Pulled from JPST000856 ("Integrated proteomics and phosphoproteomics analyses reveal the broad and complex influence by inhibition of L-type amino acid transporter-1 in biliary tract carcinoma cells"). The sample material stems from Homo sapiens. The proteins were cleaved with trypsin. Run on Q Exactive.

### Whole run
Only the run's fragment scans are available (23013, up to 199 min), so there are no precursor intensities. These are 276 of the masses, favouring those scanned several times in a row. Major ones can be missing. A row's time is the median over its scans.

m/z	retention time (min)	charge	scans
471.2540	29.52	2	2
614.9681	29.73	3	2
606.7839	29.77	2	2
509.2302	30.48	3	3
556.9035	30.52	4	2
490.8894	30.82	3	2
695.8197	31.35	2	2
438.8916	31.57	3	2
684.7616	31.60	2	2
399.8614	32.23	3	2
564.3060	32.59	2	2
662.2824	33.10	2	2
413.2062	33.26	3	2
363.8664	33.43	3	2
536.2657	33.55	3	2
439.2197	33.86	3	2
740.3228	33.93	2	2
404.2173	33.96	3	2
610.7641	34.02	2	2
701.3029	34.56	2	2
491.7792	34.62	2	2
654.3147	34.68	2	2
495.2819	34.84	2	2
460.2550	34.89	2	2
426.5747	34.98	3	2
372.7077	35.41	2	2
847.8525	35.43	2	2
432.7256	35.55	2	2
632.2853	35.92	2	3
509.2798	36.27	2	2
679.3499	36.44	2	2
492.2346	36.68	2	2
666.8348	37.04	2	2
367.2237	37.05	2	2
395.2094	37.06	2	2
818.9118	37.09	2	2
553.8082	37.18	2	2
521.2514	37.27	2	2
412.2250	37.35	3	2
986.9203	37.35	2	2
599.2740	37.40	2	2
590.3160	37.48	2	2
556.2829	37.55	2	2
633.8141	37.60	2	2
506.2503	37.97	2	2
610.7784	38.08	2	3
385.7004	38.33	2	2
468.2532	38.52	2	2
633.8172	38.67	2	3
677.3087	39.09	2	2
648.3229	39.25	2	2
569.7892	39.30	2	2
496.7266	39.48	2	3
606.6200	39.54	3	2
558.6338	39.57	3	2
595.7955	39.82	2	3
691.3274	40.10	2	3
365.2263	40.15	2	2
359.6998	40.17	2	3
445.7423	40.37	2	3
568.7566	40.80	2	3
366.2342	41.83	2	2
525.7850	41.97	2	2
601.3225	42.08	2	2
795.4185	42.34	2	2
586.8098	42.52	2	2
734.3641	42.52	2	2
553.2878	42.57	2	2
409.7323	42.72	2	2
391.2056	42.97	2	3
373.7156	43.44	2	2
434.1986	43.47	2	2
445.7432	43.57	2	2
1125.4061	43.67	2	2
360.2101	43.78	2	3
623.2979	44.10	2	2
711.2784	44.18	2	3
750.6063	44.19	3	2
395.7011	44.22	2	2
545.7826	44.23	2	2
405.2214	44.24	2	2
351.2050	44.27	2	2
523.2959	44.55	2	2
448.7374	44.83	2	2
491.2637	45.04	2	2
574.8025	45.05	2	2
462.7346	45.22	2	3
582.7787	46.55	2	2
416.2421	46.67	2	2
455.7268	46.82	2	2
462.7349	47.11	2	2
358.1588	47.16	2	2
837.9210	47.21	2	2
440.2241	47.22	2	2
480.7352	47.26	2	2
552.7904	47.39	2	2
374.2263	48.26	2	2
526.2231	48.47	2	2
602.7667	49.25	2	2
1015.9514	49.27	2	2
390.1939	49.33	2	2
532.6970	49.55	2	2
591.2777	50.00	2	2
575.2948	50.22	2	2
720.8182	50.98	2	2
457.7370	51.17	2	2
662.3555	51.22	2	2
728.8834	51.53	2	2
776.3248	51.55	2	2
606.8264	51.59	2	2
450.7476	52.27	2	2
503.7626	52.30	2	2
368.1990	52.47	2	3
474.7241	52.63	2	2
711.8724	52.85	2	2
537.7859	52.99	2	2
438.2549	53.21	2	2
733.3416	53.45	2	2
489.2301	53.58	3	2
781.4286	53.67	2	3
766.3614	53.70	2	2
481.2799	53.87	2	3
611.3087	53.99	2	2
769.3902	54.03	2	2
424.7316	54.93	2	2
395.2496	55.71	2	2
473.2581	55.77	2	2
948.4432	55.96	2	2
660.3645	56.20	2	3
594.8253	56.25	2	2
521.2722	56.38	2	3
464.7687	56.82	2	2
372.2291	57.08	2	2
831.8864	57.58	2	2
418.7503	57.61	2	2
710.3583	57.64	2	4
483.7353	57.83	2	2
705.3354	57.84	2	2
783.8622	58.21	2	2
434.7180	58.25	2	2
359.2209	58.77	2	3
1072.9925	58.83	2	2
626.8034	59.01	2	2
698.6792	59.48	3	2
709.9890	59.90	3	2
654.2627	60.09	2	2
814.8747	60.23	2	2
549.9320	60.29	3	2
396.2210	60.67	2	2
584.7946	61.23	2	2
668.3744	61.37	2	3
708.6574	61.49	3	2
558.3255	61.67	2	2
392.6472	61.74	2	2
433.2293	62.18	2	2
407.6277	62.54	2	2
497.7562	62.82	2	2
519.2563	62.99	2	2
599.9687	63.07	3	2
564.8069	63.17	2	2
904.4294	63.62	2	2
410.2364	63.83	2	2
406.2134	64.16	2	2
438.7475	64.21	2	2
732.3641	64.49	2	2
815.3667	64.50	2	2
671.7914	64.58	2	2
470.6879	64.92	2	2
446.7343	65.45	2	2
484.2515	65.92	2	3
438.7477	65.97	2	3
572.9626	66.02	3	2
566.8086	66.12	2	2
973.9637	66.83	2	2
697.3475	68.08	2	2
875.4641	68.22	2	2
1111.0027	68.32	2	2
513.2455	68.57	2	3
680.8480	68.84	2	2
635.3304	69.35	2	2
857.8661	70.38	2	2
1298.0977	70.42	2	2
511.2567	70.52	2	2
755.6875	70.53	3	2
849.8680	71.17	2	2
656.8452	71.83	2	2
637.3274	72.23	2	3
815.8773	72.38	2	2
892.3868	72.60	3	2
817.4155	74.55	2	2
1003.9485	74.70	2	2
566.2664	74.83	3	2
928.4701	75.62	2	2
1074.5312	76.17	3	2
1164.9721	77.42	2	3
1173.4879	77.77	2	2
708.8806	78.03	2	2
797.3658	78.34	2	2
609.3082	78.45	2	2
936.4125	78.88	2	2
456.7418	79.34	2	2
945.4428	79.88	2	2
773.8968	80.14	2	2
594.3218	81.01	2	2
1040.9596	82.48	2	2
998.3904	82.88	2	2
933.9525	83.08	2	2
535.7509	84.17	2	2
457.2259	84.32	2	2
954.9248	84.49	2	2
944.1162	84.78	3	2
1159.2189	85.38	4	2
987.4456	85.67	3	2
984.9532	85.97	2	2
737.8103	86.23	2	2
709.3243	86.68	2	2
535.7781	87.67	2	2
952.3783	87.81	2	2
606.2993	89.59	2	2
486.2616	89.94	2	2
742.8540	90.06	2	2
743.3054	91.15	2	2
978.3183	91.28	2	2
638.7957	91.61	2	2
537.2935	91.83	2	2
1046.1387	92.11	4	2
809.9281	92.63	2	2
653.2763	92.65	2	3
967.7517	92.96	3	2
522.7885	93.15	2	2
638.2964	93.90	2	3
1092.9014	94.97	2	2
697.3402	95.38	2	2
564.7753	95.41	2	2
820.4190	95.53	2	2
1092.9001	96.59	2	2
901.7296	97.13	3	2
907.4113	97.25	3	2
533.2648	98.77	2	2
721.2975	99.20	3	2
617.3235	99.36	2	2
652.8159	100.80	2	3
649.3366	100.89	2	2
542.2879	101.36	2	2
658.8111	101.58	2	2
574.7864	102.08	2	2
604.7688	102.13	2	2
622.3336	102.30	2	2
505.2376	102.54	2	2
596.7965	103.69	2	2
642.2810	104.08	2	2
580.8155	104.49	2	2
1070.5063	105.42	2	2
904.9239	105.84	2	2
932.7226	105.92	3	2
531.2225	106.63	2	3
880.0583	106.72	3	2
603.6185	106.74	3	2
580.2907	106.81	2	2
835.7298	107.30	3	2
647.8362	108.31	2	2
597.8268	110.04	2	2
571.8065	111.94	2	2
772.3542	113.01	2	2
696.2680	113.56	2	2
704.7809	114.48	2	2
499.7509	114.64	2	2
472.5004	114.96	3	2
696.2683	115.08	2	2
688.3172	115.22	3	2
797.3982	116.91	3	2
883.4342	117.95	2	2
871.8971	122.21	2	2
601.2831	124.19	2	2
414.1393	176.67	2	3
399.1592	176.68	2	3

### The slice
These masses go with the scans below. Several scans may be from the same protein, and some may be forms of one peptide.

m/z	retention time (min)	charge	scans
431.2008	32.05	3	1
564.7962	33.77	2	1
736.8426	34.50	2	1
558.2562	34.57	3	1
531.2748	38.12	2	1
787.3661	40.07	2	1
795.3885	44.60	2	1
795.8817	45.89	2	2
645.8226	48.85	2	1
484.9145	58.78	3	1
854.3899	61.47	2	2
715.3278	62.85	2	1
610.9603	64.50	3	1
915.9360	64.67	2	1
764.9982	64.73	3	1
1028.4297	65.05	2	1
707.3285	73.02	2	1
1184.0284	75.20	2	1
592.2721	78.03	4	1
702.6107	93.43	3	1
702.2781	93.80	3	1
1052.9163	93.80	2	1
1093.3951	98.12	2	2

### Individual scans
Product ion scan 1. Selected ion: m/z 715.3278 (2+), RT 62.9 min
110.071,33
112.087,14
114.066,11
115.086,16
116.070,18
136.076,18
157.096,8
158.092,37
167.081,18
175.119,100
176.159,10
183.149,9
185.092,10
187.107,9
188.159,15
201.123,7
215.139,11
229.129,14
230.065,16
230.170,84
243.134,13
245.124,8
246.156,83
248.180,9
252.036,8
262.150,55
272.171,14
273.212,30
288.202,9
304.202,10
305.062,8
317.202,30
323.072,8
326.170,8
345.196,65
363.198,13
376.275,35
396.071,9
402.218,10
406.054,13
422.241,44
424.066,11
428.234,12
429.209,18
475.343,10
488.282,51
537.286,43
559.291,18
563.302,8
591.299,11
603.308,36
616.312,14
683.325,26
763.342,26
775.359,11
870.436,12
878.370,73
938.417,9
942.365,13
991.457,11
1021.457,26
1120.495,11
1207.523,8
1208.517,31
Ions assigned:
175.119 → y1+
246.156 → y2+
488.282 → y4+
603.308 → y5+
775.359 → y7+
938.417 → y8+
345.196 → b1+
942.365 → b6+
158.092 → y1-NH3+
229.129 → y2-NH3+
1021.457 → y9-CH4SO+
428.234 → b2-CH4SO+
591.299 → b3-CH4SO+
763.342 → b5-CH4SO+
878.370 → b6-CH4SO+
991.457 → b7-CH4SO+
1120.495 → b8-CH4SO+
317.202 → a1+
683.325 → p-CH4SO++
112.087 → imm R-NH3
136.076 → imm Y
230.170 → intact tag
Best hit: (+229.16)-DM(+15.99)YGDDLEAR, confident
Protein: SNW domain-containing protein 1 (SNW1, Q13573)

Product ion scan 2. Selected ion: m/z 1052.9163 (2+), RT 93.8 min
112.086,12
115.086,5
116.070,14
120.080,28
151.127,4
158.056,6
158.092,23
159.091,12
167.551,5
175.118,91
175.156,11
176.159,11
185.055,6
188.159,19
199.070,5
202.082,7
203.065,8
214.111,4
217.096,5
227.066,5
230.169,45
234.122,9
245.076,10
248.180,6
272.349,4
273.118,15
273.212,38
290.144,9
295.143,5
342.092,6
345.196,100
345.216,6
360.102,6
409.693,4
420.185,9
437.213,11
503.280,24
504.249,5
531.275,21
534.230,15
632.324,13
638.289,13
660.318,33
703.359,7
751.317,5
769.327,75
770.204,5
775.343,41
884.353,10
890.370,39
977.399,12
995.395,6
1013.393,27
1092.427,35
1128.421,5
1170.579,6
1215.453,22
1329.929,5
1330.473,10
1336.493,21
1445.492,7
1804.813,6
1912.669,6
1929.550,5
Ions assigned:
175.118 → y1+
290.144 → y2+
437.213 → y3+
638.289 → y5+
769.327 → y6+
884.353 → y7+
1013.393 → y8+
1128.421 → y9+
1215.453 → y10+
1330.473 → y11+
345.196 → b1+
531.275 → b2+
660.318 → b3+
775.343 → b4+
890.370 → b5+
977.399 → b6+
1092.427 → b7+
1336.493 → b9+
158.092 → y1-NH3+
273.118 → y2-NH3+
420.185 → y3-NH3+
534.230 → y4-NH3+
751.317 → y6-H2O+
503.280 → a2+
632.324 → a3+
185.055 → int(DS-H2O)
202.082 → int(SN)
203.065 → int(DS)
227.066 → int(ED-H2O)
245.076 → int(ED)
342.092 → int(EDD-H2O)
360.102 → int(EDD)
112.086 → imm R-NH3
120.080 → imm F
159.091 → imm W
230.169 → intact tag
Best hit: (+229.16)-DWEDDSDEDMSNFDR, confident
Protein: Prostaglandin E synthase 3 (PTGES3, Q15185)

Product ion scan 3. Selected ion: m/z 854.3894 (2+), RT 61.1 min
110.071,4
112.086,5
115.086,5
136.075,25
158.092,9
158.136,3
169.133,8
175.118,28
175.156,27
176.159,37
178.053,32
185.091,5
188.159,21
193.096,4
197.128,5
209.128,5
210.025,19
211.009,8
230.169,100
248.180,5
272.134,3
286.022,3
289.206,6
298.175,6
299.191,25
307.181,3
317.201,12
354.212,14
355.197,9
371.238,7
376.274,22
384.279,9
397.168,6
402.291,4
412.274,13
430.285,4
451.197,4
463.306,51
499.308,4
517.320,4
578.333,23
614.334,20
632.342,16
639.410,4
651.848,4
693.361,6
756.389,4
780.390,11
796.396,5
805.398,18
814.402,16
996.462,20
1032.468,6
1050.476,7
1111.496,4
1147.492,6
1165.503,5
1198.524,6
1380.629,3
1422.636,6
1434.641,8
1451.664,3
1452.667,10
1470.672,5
Ions assigned:
376.274 → y1+
463.306 → y2+
578.333 → y3+
693.361 → y4+
780.390 → y5+
996.462 → y7+
1111.496 → y8+
1198.524 → y9+
397.168 → b1+
412.274 → b2-H3PO4+
499.308 → b3-H3PO4+
614.334 → b4-H3PO4+
1032.468 → b8-H3PO4+
1147.492 → b9-H3PO4+
805.398 → p-H3PO4++
230.169 → intact tag
Best hit: (+229.16)-S(+79.97)LSDSESDDSK(+229.16), probable / (+229.16)-SLS(+79.97)DSESDDSK(+229.16), unlikely
Localization is not certain.
Protein: Chromobox protein homolog 3 (CBX3, Q13185)

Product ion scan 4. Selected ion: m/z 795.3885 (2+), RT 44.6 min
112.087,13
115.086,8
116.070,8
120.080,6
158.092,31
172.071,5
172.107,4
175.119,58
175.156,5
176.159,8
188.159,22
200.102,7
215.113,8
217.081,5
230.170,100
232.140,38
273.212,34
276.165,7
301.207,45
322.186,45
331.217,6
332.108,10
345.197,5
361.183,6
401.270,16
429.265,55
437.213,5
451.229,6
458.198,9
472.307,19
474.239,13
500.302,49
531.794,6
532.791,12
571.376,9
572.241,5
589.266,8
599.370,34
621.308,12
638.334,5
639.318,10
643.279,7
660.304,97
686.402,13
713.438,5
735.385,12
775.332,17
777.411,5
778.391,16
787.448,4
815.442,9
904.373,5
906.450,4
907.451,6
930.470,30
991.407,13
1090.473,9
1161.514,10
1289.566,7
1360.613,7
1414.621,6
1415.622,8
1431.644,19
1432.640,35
Ions assigned:
175.119 → y1+
232.140 → y2+
361.183 → y3+
589.266 → y6+
660.304 → y7+
775.332 → y8+
904.373 → y9+
991.407 → y10+
1090.473 → y11+
1161.514 → y12+
1289.566 → y13+
301.207 → b1+
429.265 → b2+
500.302 → b3+
599.370 → b4+
686.402 → b5+
815.442 → b6+
930.470 → b7+
158.092 → y1-NH3+
215.113 → y2-NH3+
458.198 → y4-NH3+
572.241 → y6-NH3+
643.279 → y7-NH3+
273.212 → a1+
401.270 → a2+
472.307 → a3+
571.376 → a4+
787.448 → a6+
172.071 → int(GN)
172.107 → int(QA-CO)
200.102 → int(QA)
217.081 → int(SE)
332.108 → int(SED)
112.087 → imm R-NH3
230.170 → intact tag
Best hit: (+229.16)-AQAVSEDAGGNEGR, confident
Protein: Eukaryotic translation initiation factor 3 subunit B (EIF3B, P55884)

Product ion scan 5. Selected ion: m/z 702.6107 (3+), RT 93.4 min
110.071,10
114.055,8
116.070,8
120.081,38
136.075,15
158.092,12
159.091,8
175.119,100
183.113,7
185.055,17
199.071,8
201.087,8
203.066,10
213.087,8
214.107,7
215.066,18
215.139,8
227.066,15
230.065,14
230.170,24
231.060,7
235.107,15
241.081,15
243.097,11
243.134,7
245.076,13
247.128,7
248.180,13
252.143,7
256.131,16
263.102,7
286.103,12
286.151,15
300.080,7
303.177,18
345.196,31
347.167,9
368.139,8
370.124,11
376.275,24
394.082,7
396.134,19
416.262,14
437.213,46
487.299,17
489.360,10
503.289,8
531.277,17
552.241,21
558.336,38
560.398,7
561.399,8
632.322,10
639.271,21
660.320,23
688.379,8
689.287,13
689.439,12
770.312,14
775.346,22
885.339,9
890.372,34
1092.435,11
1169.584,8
Relative to scan 2, the neutral mass is about 0.99 Da heavier. The peaks in common include that scan's b1+, b2+, b3+, b4+, b5+, b7+, y1+ and y3+. Shifted by that mass: that scan's y5+ to 639.271, y6+ to 770.312, y7+ to 885.339.
Ions assigned:
175.119 → y1+
437.213 → y3+
552.241 → y4+
639.271 → y5+
770.312 → y6+
885.339 → y7+
345.196 → b1+
531.277 → b2+
660.320 → b3+
775.346 → b4+
890.372 → b5+
1092.435 → b7+
158.092 → y1-NH3+
632.322 → a3+
185.055 → int(DS-H2O)
203.066 → int(DS)
227.066 → int(ED-H2O)
231.060 → int(DD)
235.107 → int(N(+0.98)F-CO)
245.076 → int(ED)
263.102 → int(N(+0.98)F)
120.081 → imm F
159.091 → imm W
230.170 → intact tag
Best hit: (+229.16)-DWEDDSDEDMSN(+0.98)FDR, confident
Protein: Prostaglandin E synthase 3 (PTGES3, Q15185)

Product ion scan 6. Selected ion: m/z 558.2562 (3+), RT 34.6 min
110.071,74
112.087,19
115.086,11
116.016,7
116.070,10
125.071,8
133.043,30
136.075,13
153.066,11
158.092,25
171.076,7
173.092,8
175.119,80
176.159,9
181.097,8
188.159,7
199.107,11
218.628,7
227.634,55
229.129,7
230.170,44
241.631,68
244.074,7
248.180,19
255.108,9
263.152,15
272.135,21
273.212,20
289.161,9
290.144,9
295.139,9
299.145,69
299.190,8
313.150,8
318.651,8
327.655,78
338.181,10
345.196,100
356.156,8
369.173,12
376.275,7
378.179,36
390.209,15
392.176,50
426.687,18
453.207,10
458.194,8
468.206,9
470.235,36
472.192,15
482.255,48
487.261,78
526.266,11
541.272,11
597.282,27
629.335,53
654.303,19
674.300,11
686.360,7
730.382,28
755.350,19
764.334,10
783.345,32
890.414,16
Ions assigned:
175.119 → y1+
289.161 → y2+
390.209 → y3+
487.261 → y4+
629.335 → y6+
730.382 → y7+
890.414 → y8+
345.196 → b1+
482.255 → b2+
241.631 → b2++
597.282 → b3+
299.145 → b3++
654.303 → b4+
327.655 → b4++
783.345 → b5+
392.176 → b5++
472.192 → b6++
158.092 → y1-NH3+
272.135 → y2-NH3+
470.235 → y4-NH3+
541.272 → y5-NH3+
318.651 → b4-H2O++
755.350 → a5+
173.092 → int(TA)
181.097 → int(PT-H2O)
199.107 → int(PT)
295.139 → int(PTN-H2O)
313.150 → int(PTN)
110.071 → imm H
112.087 → imm R-NH3
133.043 → imm C(cam)
230.170 → intact tag
Best hit: (+229.16)-N(+0.98)HDGEC(+57.02)TAAPTNR, confident
Protein: Nuclear pore complex protein Nup160 (NUP160, Q12769)

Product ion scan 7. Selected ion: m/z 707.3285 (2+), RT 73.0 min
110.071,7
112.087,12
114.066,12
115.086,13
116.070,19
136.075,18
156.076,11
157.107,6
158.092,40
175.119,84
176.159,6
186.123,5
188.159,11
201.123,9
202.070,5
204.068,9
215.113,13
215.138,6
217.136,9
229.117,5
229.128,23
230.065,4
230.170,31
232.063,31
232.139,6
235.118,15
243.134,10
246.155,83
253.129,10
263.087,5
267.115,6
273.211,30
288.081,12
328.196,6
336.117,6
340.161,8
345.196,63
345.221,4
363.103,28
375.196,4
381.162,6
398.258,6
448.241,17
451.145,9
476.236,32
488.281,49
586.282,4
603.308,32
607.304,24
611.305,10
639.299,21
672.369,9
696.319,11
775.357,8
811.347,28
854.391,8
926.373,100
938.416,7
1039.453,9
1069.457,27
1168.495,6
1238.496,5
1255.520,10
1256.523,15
Relative to scan 1, this peptide measures about 16.00 Da lighter. Recurring here: scan 1's b1+, y1+, y2+, y4+, y5+, y7+ and y8+. Moved by the same mass: scan 1's b6+ to 926.373.
Ions assigned:
175.119 → y1+
246.155 → y2+
375.196 → y3+
488.281 → y4+
603.308 → y5+
775.357 → y7+
938.416 → y8+
1069.457 → y9+
345.196 → b1+
476.236 → b2+
639.299 → b3+
696.319 → b4+
811.347 → b5+
926.373 → b6+
1039.453 → b7+
1168.495 → b8+
157.107 → y1-H2O+
158.092 → y1-NH3+
229.128 → y2-NH3+
586.282 → y5-NH3+
448.241 → a2+
611.305 → a3+
201.123 → int(DL-CO)
215.138 → int(LE-CO)
229.117 → int(DL)
243.134 → int(LE)
288.081 → int(GDD)
336.117 → int(YGD)
451.145 → int(YGDD)
112.087 → imm R-NH3
136.075 → imm Y
230.170 → intact tag
Best hit: (+229.16)-DMYGDDLEAR, confident
Protein: SNW domain-containing protein 1 (SNW1, Q13573)

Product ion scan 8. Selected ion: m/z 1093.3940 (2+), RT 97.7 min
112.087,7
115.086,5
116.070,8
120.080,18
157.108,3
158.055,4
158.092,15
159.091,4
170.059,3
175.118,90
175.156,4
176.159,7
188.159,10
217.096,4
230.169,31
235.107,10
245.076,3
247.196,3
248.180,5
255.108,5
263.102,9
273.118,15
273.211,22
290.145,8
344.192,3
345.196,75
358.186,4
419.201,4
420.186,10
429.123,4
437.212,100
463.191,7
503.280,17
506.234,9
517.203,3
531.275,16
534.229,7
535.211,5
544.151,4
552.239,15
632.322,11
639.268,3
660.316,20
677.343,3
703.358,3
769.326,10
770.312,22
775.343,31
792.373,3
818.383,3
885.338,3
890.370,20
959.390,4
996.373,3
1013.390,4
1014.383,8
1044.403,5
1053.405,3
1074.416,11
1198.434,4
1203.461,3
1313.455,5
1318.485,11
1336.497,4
Against scan 5, the neutral mass is about 79.96 Da heavier. The peaks in common include scan 5's b1+, b2+, b3+, b4+, b5+, y1+, y3+ and y4+.
Ions assigned:
175.118 → y1+
290.145 → y2+
437.212 → y3+
552.239 → y4+
345.196 → b1+
531.275 → b2+
660.316 → b3+
775.343 → b4+
890.370 → b5+
1336.497 → b9+
157.108 → y1-H2O+
158.092 → y1-NH3+
273.118 → y2-NH3+
419.201 → y3-H2O+
420.186 → y3-NH3+
534.229 → y4-H2O+
535.211 → y4-NH3+
996.373 → y8-H3PO4+
1198.434 → y10-H3PO4+
1313.455 → y11-H3PO4+
959.390 → b6-H2O+
1074.416 → b7-H2O+
1203.461 → b8-H2O+
1318.485 → b9-H2O+
503.280 → a2+
632.322 → a3+
1044.403 → p-H3PO4++
235.107 → int(N(+0.98)F-CO)
245.076 → int(ED)
263.102 → int(N(+0.98)F)
112.087 → imm R-NH3
120.080 → imm F
159.091 → imm W
230.169 → intact tag
Best hit: (+229.16)-DWEDDSDEDMS(+79.97)N(+0.98)FDR, probable
Protein: Prostaglandin E synthase 3 (PTGES3, Q15185)

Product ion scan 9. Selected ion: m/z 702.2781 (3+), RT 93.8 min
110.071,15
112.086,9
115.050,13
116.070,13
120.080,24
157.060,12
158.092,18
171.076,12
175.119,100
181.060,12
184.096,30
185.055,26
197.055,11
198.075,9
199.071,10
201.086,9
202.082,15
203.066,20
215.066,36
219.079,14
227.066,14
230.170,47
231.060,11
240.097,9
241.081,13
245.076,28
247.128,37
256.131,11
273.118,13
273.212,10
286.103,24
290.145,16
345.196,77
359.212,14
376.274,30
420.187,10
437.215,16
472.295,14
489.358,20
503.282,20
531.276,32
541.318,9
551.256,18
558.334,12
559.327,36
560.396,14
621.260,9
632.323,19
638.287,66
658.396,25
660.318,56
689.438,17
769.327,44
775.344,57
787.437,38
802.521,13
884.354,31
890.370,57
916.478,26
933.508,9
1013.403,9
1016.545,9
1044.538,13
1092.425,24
The same neutral mass as scan 2, in a different charge state and at about the same time. Shared peaks include that scan's b7+, y1+, y2+, y3+, y5+, y6+, y7+ and y8+.
Ions assigned:
175.119 → y1+
290.145 → y2+
437.215 → y3+
551.256 → y4+
638.287 → y5+
769.327 → y6+
884.354 → y7+
1013.403 → y8+
345.196 → b1+
531.276 → b2+
660.318 → b3+
775.344 → b4+
890.370 → b5+
1092.425 → b7+
158.092 → y1-NH3+
273.118 → y2-NH3+
420.187 → y3-NH3+
621.260 → y5-NH3+
503.282 → a2+
632.323 → a3+
185.055 → int(DS-H2O)
202.082 → int(SN)
203.066 → int(DS)
219.079 → int(MS)
227.066 → int(ED-H2O)
231.060 → int(DD)
245.076 → int(ED)
112.086 → imm R-NH3
120.080 → imm F
230.170 → intact tag
Best hit: (+229.16)-DWEDDSDEDMSNFDR, confident
Protein: Prostaglandin E synthase 3 (PTGES3, Q15185)

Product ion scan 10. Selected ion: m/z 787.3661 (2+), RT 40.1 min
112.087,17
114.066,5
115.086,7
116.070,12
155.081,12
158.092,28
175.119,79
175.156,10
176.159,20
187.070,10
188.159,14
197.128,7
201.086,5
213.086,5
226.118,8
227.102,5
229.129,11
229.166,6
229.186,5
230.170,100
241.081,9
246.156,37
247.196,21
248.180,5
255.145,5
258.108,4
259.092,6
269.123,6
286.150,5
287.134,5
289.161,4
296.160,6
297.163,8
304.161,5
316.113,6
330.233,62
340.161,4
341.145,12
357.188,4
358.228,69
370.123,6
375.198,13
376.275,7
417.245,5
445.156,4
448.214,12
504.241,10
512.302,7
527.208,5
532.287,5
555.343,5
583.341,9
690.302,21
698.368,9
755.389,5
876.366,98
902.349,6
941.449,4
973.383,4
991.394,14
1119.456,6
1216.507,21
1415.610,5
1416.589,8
Ions assigned:
175.119 → y1+
246.156 → y2+
375.198 → y3+
504.241 → y4+
690.302 → y6+
876.366 → y8+
991.394 → y9+
1119.456 → y11+
1216.507 → y12+
358.228 → b1+
512.302 → b3+
583.341 → b4+
698.368 → b5+
755.389 → b6+
941.449 → b8+
158.092 → y1-NH3+
229.129 → y2-NH3+
357.188 → y3-H2O+
973.383 → y9-H2O+
330.233 → a1+
555.343 → a4+
155.081 → int(PG)
187.070 → int(AN(+0.98))
201.086 → int(EA)
226.118 → int(PGA)
241.081 → int(EE-H2O)
259.092 → int(EE)
316.113 → int(EGE)
341.145 → int(PGAN(+0.98))
445.156 → int(EGEE)
527.208 → int(PGAN(+0.98)GE)
112.087 → imm R-NH3
230.170 → intact tag
Best hit: (+229.16)-QPGAN(+0.98)GEGEEEAR, confident
Protein: Rabankyrin-5 (ANKFY1, Q9P2R3)

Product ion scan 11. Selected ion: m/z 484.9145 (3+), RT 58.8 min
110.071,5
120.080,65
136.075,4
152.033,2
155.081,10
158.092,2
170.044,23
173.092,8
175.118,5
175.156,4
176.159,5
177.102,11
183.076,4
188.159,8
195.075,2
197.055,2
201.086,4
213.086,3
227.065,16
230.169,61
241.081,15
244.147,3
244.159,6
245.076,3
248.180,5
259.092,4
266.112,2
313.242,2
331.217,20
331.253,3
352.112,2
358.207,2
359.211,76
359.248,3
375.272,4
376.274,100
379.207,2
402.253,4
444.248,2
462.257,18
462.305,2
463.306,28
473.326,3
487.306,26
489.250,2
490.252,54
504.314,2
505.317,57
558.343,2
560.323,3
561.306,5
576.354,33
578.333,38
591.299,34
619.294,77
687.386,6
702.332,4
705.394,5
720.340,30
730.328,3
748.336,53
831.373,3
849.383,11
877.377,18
Ions assigned:
376.274 → y1+
505.317 → y2+
576.354 → y3+
705.394 → y4+
359.211 → b1+
490.252 → b2+
619.294 → b3+
748.336 → b4+
877.377 → b5+
359.248 → y1-NH3+
487.306 → y2-H2O+
244.159 → y2-H2O++
558.343 → y3-H2O+
687.386 → y4-H2O+
730.328 → b4-H2O+
331.217 → a1+
462.257 → a2+
591.299 → a3+
720.340 → a4+
849.383 → a5+
173.092 → int(EA-CO)
183.076 → int(EA-H2O)
201.086 → int(EA)
241.081 → int(EE-H2O)
259.092 → int(EE)
230.169 → intact tag
Best hit: (+229.16)-EMEEEAEK(+229.16), confident
Protein: Polyadenylate-binding protein 2 (PABPN1, Q86U42) (or a close relative)

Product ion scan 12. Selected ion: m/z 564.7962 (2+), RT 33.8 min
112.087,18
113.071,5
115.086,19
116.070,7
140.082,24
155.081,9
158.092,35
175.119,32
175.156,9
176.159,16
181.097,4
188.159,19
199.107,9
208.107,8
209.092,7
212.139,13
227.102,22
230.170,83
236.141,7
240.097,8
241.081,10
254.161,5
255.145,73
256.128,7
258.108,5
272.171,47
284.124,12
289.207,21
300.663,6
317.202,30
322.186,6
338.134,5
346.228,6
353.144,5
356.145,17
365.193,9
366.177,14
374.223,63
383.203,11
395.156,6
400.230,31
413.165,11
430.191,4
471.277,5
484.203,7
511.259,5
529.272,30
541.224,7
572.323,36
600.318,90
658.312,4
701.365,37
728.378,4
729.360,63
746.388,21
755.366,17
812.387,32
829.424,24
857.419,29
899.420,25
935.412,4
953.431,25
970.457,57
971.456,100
Ions assigned:
175.119 → y1+
272.171 → y2+
400.230 → y3+
529.272 → y4+
658.312 → y5+
755.366 → y6+
812.387 → y7+
317.202 → b1+
374.223 → b2+
471.277 → b3+
600.318 → b4+
729.360 → b5+
857.419 → b6+
158.092 → y1-NH3+
254.161 → y2-H2O+
255.145 → y2-NH3+
383.203 → y3-NH3+
511.259 → y4-H2O+
289.207 → a1+
346.228 → a2+
572.323 → a4+
701.365 → a5+
829.424 → a6+
155.081 → int(GP)
199.107 → int(PE-CO)
209.092 → int(PE-H2O)
227.102 → int(PE)
240.097 → int(EQ-H2O)
258.108 → int(EQ)
284.124 → int(GPE)
338.134 → int(PEE-H2O)
356.145 → int(PEE)
413.165 → int(GPEE)
484.203 → int(PEEQ)
112.087 → imm R-NH3
230.170 → intact tag
Best hit: (+229.16)-SGPEEQPR, confident
Protein: Distal membrane-arm assembly complex protein 2 (DMAC2, Q9NW81)

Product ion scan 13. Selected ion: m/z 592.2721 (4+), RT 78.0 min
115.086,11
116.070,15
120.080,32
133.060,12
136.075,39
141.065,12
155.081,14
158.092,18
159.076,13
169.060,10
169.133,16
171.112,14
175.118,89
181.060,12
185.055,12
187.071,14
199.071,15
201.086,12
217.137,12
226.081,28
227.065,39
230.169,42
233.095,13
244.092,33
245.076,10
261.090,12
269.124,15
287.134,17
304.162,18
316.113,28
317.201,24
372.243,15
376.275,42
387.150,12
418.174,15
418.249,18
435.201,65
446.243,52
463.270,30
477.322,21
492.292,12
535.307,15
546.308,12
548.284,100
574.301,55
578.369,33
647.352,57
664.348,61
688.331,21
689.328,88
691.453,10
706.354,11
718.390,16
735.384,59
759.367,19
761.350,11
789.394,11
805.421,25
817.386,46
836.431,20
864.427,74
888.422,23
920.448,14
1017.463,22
Ions assigned:
175.118 → y1+
304.162 → y2+
435.201 → y3+
548.284 → y4+
647.352 → y5+
718.390 → y6+
805.421 → y7+
920.448 → y8+
317.201 → b1+
446.243 → b2+
574.301 → b3+
689.328 → b4+
817.386 → b5+
888.422 → b6+
1017.463 → b7+
158.092 → y1-NH3+
287.134 → y2-NH3+
418.174 → y3-NH3+
418.249 → a2+
546.308 → a3+
789.394 → a5+
141.065 → int(SA-H2O)
159.076 → int(SA)
169.060 → int(EG-H2O)
171.112 → int(AV)
187.071 → int(EG)
201.086 → int(AE)
227.065 → int(ED-H2O)
233.095 → int(ME-CO)
244.092 → int(QD)
245.076 → int(ED)
261.090 → int(ME)
316.113 → int(EGE)
230.169 → intact tag
Best hit: (+229.16)-SEQDQAENEGEDSAVLMER, confident
Protein: Eukaryotic translation initiation factor 3 subunit C (EIF3C, Q99613) (or a close relative)

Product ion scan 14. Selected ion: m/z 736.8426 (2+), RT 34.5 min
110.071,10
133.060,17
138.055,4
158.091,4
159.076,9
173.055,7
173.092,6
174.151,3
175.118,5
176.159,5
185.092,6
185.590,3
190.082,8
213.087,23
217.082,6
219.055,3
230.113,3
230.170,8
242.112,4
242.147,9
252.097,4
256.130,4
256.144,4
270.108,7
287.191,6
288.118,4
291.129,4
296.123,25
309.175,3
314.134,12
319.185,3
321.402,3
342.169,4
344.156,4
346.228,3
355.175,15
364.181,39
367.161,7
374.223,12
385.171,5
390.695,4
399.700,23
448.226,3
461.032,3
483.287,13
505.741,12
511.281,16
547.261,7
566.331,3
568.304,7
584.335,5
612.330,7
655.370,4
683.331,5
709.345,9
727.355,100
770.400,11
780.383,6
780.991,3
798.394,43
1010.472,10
Ions assigned:
133.060 → y1+
190.082 → y2+
291.129 → y3+
287.191 → b1+
374.223 → b2+
511.281 → b3+
612.330 → b4+
727.355 → b5+
798.394 → b6+
399.700 → b6++
448.226 → b7++
1010.472 → b8+
505.741 → b8++
173.055 → y2-NH3+
344.156 → y4-H2O+
709.345 → b5-H2O+
780.383 → b6-H2O+
390.695 → b6-H2O++
547.261 → b9-H2O++
346.228 → a2+
483.287 → a3+
584.335 → a4+
770.400 → a6+
159.076 → int(TG)
173.092 → int(TA)
185.092 → int(PD-CO)
213.087 → int(PD)
217.082 → int(TD)
230.113 → int(ATG)
270.108 → int(TDA-H2O)
288.118 → int(TDA)
296.123 → int(PDT-H2O)
314.134 → int(PDT)
385.171 → int(TDAP)
110.071 → imm H
230.170 → intact tag
Best hit: (+229.16)-GSHTDAPDTATGN, confident
Protein: Rabankyrin-5 (ANKFY1, Q9P2R3)

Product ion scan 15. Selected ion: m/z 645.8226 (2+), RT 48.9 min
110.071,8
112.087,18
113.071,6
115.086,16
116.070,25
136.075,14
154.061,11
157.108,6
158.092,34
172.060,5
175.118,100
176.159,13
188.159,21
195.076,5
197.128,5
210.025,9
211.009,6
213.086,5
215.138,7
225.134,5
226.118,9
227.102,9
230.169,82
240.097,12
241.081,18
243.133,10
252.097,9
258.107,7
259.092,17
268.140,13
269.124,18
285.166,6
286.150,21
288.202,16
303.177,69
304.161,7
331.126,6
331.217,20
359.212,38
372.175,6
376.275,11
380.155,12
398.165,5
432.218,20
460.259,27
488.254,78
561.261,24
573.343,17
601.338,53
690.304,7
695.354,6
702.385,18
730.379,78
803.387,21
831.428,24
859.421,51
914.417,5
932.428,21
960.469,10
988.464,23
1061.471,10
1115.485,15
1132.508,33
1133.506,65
Ions assigned:
175.118 → y1+
303.177 → y2+
432.218 → y3+
561.261 → y4+
690.304 → y5+
803.387 → y6+
932.428 → y7+
359.212 → b1+
488.254 → b2+
601.338 → b3+
730.379 → b4+
859.421 → b5+
988.464 → b6+
157.108 → y1-H2O+
158.092 → y1-NH3+
285.166 → y2-H2O+
286.150 → y2-NH3+
914.417 → y7-H2O+
331.217 → a1+
460.259 → a2+
573.343 → a3+
702.385 → a4+
831.428 → a5+
960.469 → a6+
215.138 → int(EL-CO)
240.097 → int(EQ-H2O)
241.081 → int(EE-H2O)
243.133 → int(EL)
258.107 → int(EQ)
259.092 → int(EE)
372.175 → int(ELE)
112.087 → imm R-NH3
230.169 → intact tag
Best hit: (+229.16)-EELEEEQR, confident
Protein: Matrix-remodeling-associated protein 7 (MXRA7, P84157)

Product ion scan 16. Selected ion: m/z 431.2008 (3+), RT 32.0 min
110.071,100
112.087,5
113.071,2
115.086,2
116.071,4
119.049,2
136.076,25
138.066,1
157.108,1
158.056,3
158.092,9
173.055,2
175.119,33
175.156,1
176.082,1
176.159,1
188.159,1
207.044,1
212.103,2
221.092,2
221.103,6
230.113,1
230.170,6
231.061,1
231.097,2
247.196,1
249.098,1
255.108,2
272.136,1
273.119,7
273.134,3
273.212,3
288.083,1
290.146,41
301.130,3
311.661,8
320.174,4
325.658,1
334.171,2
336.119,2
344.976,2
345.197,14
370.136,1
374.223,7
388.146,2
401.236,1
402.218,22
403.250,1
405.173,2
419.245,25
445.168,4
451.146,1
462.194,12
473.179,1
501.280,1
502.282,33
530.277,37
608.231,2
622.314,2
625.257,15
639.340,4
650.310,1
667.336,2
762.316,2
Ions assigned:
175.119 → y1+
290.146 → y2+
405.173 → y3+
462.194 → y4+
625.257 → y5+
762.316 → y6+
345.197 → b1+
402.218 → b2+
530.277 → b3+
667.336 → b4+
334.171 → b4++
157.108 → y1-H2O+
158.092 → y1-NH3+
272.136 → y2-H2O+
273.119 → y2-NH3+
388.146 → y3-NH3+
445.168 → y4-NH3+
608.231 → y5-NH3+
650.310 → b4-NH3+
325.658 → b4-NH3++
374.223 → a2+
502.282 → a3+
639.340 → a4+
173.055 → int(GD)
221.092 → int(YG)
231.061 → int(DD)
273.134 → int(HY-CO)
288.083 → int(GDD)
301.130 → int(HY)
336.119 → int(YGD)
451.146 → int(YGDD)
473.179 → int(HYGD)
110.071 → imm H
112.087 → imm R-NH3
136.076 → imm Y
230.170 → intact tag
Best hit: (+229.16)-DGQHYGDDR, confident
Protein: Scaffold attachment factor B2 (SAFB2, Q14151)

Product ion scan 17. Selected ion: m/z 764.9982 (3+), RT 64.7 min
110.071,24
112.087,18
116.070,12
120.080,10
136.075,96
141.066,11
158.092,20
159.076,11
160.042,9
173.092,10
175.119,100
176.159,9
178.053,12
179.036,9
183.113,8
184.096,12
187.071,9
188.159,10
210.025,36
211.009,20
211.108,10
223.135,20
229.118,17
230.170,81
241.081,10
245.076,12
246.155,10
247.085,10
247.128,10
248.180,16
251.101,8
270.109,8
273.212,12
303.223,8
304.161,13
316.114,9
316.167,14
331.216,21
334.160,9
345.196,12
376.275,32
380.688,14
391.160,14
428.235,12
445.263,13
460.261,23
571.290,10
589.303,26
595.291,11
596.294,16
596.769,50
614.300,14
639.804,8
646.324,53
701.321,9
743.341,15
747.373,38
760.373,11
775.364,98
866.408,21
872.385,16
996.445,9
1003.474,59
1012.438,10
Ions assigned:
175.119 → y1+
445.263 → y3+
223.135 → y3++
316.167 → y5++
760.373 → y6+
380.688 → y6++
331.216 → b1+
460.261 → b2+
589.303 → b3+
646.324 → b4+
775.364 → b5+
1003.474 → b7+
158.092 → y1-NH3+
428.235 → y3-NH3+
614.300 → y5-NH3+
743.341 → y6-NH3+
872.385 → y7-NH3+
596.769 → y10-H3PO4++
571.290 → b3-H2O+
303.223 → a1+
747.373 → a5+
159.076 → int(EG-CO)
187.071 → int(EG)
229.118 → int(ID)
316.114 → int(EEG)
112.087 → imm R-NH3
136.075 → imm Y
230.170 → intact tag
Best hit: (+229.16)-TEEGEIDYS(+79.97)AEEGENRR, confident
Protein: Heterogeneous nuclear ribonucleoprotein L-like (HNRNPLL, Q8WVV9)

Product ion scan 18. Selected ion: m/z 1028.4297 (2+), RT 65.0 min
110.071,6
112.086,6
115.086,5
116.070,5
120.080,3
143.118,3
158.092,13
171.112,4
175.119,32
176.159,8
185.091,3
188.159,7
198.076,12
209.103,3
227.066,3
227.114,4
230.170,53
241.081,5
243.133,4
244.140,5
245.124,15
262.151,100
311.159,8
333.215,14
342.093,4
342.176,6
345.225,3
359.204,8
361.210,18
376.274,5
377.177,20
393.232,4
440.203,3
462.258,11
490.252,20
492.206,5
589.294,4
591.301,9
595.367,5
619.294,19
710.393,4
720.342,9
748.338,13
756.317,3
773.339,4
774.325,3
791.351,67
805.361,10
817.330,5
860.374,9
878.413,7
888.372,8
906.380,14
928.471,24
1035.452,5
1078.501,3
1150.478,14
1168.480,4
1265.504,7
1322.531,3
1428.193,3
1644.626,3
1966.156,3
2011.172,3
Ions assigned:
175.119 → y1+
262.151 → y2+
377.177 → y3+
492.206 → y4+
791.351 → y7+
906.380 → y8+
361.210 → b1+
490.252 → b2+
619.294 → b3+
748.338 → b4+
805.361 → b5+
1035.452 → b7+
1150.478 → b8+
1265.504 → b9+
1322.531 → b10+
158.092 → y1-NH3+
244.140 → y2-H2O+
245.124 → y2-NH3+
773.339 → y7-H2O+
774.325 → y7-NH3+
888.372 → y8-H2O+
333.215 → a1+
462.258 → a2+
591.301 → a3+
720.342 → a4+
143.118 → int(GL-CO)
171.112 → int(GL)
243.133 → int(LE)
112.086 → imm R-NH3
230.170 → intact tag
Best hit: (+229.16)-MEEEGTEDN(+0.98)GLEDDSR, confident
Protein: Scaffold attachment factor B2 (SAFB2, Q14151)

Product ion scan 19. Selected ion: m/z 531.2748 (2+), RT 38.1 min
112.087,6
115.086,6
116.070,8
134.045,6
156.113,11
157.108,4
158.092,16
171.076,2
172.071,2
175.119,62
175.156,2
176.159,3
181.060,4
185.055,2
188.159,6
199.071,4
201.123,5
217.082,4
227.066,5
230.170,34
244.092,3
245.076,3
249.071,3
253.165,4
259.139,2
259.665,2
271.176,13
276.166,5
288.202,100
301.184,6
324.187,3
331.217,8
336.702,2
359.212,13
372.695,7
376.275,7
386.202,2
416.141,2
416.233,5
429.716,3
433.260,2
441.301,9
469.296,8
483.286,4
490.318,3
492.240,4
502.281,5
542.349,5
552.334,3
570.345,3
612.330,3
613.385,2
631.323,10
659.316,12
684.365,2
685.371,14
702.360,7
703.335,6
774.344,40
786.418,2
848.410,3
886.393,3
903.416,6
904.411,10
Ions assigned:
175.119 → y1+
288.202 → y2+
703.335 → y6+
359.212 → b1+
416.233 → b2+
659.316 → b4+
774.344 → b5+
157.108 → y1-H2O+
158.092 → y1-NH3+
271.176 → y2-NH3+
386.202 → y3-NH3+
331.217 → a1+
502.281 → a3+
631.323 → a4+
172.071 → int(GN)
217.082 → int(ED-CO)
227.066 → int(ED-H2O)
244.092 → int(NE)
245.076 → int(ED)
416.141 → int(GNED)
112.087 → imm R-NH3
230.170 → intact tag
Best hit: (+229.16)-EGNEDIR, possible
Protein: Syntaxin-18 (STX18, Q9P2W9), if the peptide is right

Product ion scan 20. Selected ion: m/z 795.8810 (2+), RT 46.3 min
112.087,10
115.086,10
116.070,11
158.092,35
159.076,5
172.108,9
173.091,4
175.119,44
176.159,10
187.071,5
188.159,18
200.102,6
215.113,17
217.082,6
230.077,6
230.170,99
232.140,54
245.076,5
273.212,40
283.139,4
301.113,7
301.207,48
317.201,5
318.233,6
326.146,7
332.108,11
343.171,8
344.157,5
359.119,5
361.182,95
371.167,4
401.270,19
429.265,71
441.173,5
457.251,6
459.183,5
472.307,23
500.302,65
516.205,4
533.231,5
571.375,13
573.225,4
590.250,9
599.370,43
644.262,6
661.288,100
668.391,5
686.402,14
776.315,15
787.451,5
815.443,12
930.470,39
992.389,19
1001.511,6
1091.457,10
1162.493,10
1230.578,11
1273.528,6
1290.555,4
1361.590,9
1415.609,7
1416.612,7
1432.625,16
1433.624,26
Relative to scan 4, this peptide measures about 0.98 Da heavier. Shared peaks include that scan's b3+, b4+, b5+, b6+, b7+, y1+, y2+ and y3+. Shifted by that mass: that scan's y6+ to 590.250, y7+ to 661.288, y8+ to 776.315, y10+ to 992.389, y11+ to 1091.457.
Ions assigned:
175.119 → y1+
232.140 → y2+
361.182 → y3+
533.231 → y5+
590.250 → y6+
661.288 → y7+
776.315 → y8+
992.389 → y10+
1091.457 → y11+
1162.493 → y12+
1290.555 → y13+
301.207 → b1+
429.265 → b2+
500.302 → b3+
599.370 → b4+
686.402 → b5+
815.443 → b6+
930.470 → b7+
1001.511 → b8+
1230.578 → b11+
158.092 → y1-NH3+
215.113 → y2-NH3+
343.171 → y3-H2O+
344.157 → y3-NH3+
459.183 → y4-NH3+
516.205 → y5-NH3+
573.225 → y6-NH3+
644.262 → y7-NH3+
1273.528 → y13-NH3+
668.391 → b5-H2O+
273.212 → a1+
401.270 → a2+
472.307 → a3+
571.375 → a4+
787.451 → a6+
159.076 → int(DA-CO)
172.108 → int(QA-CO)
187.071 → int(DA)
200.102 → int(QA)
217.082 → int(SE)
230.077 → int(GGN(+0.98))
245.076 → int(ED)
301.113 → int(DAGG)
332.108 → int(SED)
359.119 → int(GGN(+0.98)E)
112.087 → imm R-NH3
230.170 → intact tag
Best hit: (+229.16)-AQAVSEDAGGN(+0.98)EGR, confident
Protein: Eukaryotic translation initiation factor 3 subunit B (EIF3B, P55884)

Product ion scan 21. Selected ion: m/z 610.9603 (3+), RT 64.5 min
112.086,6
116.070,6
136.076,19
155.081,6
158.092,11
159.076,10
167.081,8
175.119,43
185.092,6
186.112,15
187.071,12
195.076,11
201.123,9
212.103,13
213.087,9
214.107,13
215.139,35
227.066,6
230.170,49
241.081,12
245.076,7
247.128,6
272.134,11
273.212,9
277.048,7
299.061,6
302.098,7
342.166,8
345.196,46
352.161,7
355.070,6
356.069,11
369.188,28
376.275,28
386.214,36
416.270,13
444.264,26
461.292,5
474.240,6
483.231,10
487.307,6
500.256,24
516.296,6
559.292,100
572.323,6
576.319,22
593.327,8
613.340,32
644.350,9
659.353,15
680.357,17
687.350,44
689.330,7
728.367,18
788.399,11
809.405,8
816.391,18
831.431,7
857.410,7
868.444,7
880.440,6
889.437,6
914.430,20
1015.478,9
Ions assigned:
175.119 → y1+
386.214 → y3+
500.256 → y4+
613.340 → y5+
728.367 → y6+
857.410 → y7+
914.430 → y8+
1015.478 → y9+
345.196 → b1+
444.264 → b2+
559.292 → b3+
687.350 → b4+
816.391 → b5+
158.092 → y1-NH3+
272.134 → y2-NH3+
369.188 → y3-NH3+
483.231 → y4-NH3+
416.270 → a2+
659.353 → a4+
788.399 → a5+
159.076 → int(TG)
187.071 → int(GE)
212.103 → int(NP)
227.066 → int(ED-H2O)
245.076 → int(ED)
302.098 → int(GED)
112.086 → imm R-NH3
230.170 → intact tag
Best hit: (+229.16)-DVDQETGEDLNPNR, confident
Protein: ATP-dependent RNA helicase DHX8 (DHX8, Q14562)

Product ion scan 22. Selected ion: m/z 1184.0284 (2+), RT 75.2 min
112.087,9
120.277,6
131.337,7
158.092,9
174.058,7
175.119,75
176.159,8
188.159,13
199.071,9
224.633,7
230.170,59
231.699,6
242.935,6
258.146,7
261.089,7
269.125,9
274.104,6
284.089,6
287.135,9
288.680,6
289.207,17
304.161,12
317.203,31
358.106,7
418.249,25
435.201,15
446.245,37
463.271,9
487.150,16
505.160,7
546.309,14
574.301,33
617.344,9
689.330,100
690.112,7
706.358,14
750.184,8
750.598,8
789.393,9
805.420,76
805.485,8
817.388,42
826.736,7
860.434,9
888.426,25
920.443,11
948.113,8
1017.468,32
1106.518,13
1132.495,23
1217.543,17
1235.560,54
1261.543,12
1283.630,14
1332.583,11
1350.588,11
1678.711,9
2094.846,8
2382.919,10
Relative to scan 13, the neutral mass is about 0.98 Da heavier. Recurring here: that scan's b5+, b6+, b7+, y1+, y2+, y3+, y7+ and y8+.
Ions assigned:
175.119 → y1+
304.161 → y2+
435.201 → y3+
805.420 → y7+
920.443 → y8+
1106.518 → y10+
1235.560 → y11+
1350.588 → y12+
1678.711 → y15+
317.203 → b1+
446.245 → b2+
574.301 → b3+
689.330 → b4+
817.388 → b5+
888.426 → b6+
1017.468 → b7+
1132.495 → b8+
1261.543 → b9+
158.092 → y1-NH3+
287.135 → y2-NH3+
1217.543 → y11-H2O+
1332.583 → y12-H2O+
289.207 → a1+
418.249 → a2+
546.309 → a3+
789.393 → a5+
860.434 → a6+
258.146 → int(SAV)
261.089 → int(ME)
274.104 → int(DSA)
112.087 → imm R-NH3
230.170 → intact tag
Best hit: (+229.16)-SEQDQAEN(+0.98)EGEDSAVLMER, confident
Protein: Eukaryotic translation initiation factor 3 subunit C (EIF3C, Q99613) (or a close relative)

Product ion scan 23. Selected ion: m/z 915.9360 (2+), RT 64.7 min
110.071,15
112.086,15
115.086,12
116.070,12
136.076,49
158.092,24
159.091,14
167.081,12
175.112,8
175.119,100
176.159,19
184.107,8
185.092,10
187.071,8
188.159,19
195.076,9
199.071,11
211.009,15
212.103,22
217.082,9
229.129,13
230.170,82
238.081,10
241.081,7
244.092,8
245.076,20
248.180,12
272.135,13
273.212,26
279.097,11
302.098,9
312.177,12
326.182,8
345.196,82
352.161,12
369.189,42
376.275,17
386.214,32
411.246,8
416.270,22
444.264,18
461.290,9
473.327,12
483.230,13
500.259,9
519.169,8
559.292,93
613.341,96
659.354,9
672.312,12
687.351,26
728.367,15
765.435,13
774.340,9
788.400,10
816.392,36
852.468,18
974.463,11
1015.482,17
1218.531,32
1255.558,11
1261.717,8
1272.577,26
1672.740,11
The same neutral mass as scan 21, in a different charge state and at about the same time. The peaks in common include that scan's b4+, b5+, y1+, y3+, y4+, y5+, y6+ and y9+.
Ions assigned:
175.119 → y1+
386.214 → y3+
500.259 → y4+
613.341 → y5+
728.367 → y6+
1015.482 → y9+
1272.577 → y11+
345.196 → b1+
444.264 → b2+
559.292 → b3+
687.351 → b4+
816.392 → b5+
974.463 → b7+
1218.531 → b9+
158.092 → y1-NH3+
272.135 → y2-NH3+
369.189 → y3-NH3+
483.230 → y4-NH3+
1255.558 → y11-NH3+
416.270 → a2+
659.354 → a4+
788.400 → a5+
184.107 → int(NP-CO)
187.071 → int(GE)
212.103 → int(NP)
217.082 → int(ED-CO)
244.092 → int(DQ)
245.076 → int(ED)
302.098 → int(GED)
112.086 → imm R-NH3
230.170 → intact tag
Best hit: (+229.16)-DVDQETGEDLNPNR, confident
Protein: ATP-dependent RNA helicase DHX8 (DHX8, Q14562)

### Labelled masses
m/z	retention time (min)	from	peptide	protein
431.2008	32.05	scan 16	(+229.16)-DGQHYGDDR	SAFB2
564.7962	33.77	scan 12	(+229.16)-SGPEEQPR	DMAC2
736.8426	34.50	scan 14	(+229.16)-GSHTDAPDTATGN	ANKFY1
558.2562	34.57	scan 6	(+229.16)-N(+0.98)HDGEC(+57.02)TAAPTNR	NUP160
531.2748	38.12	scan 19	(+229.16)-EGNEDIR (uncertain)	STX18, if the peptide is right
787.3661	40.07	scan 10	(+229.16)-QPGAN(+0.98)GEGEEEAR	ANKFY1
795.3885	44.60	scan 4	(+229.16)-AQAVSEDAGGNEGR	EIF3B
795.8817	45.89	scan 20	(+229.16)-AQAVSEDAGGN(+0.98)EGR	EIF3B
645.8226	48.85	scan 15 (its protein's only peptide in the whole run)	(+229.16)-EELEEEQR	MXRA7 (rests on one peptide)
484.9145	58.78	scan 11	(+229.16)-EMEEEAEK(+229.16)	PABPN1 (or a close relative)
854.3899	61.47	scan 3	(+229.16)-S(+79.97)LSDSESDDSK(+229.16) (site uncertain)	CBX3
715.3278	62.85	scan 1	(+229.16)-DM(+15.99)YGDDLEAR	SNW1
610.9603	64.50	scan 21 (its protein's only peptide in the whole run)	(+229.16)-DVDQETGEDLNPNR	DHX8 (rests on one peptide)
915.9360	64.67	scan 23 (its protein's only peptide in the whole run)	(+229.16)-DVDQETGEDLNPNR	DHX8 (rests on one peptide)
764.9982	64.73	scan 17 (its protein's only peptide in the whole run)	(+229.16)-TEEGEIDYS(+79.97)AEEGENRR	HNRNPLL (rests on one peptide)
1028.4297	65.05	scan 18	(+229.16)-MEEEGTEDN(+0.98)GLEDDSR	SAFB2
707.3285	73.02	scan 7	(+229.16)-DMYGDDLEAR	SNW1
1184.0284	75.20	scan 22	(+229.16)-SEQDQAEN(+0.98)EGEDSAVLMER	EIF3C (or a close relative)
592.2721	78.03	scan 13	(+229.16)-SEQDQAENEGEDSAVLMER	EIF3C (or a close relative)
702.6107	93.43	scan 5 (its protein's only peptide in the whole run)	(+229.16)-DWEDDSDEDMSN(+0.98)FDR	PTGES3 (rests on one peptide)
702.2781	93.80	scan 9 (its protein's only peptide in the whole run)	(+229.16)-DWEDDSDEDMSNFDR	PTGES3 (rests on one peptide)
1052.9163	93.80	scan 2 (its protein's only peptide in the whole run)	(+229.16)-DWEDDSDEDMSNFDR	PTGES3 (rests on one peptide)
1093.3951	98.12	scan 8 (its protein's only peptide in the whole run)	(+229.16)-DWEDDSDEDMS(+79.97)N(+0.98)FDR	PTGES3 (rests on one peptide)

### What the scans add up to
- Scans 10 and 14: 2 peptides of Rabankyrin-5 (ANKFY1, Q9P2R3). These scans cover residues 447-459 and 756-768 of its 1169 residues.
- Scans 16 and 18: 2 peptides of Scaffold attachment factor B2 (SAFB2, Q14151). These scans cover residues 95-110 and 796-804 of its 953 residues.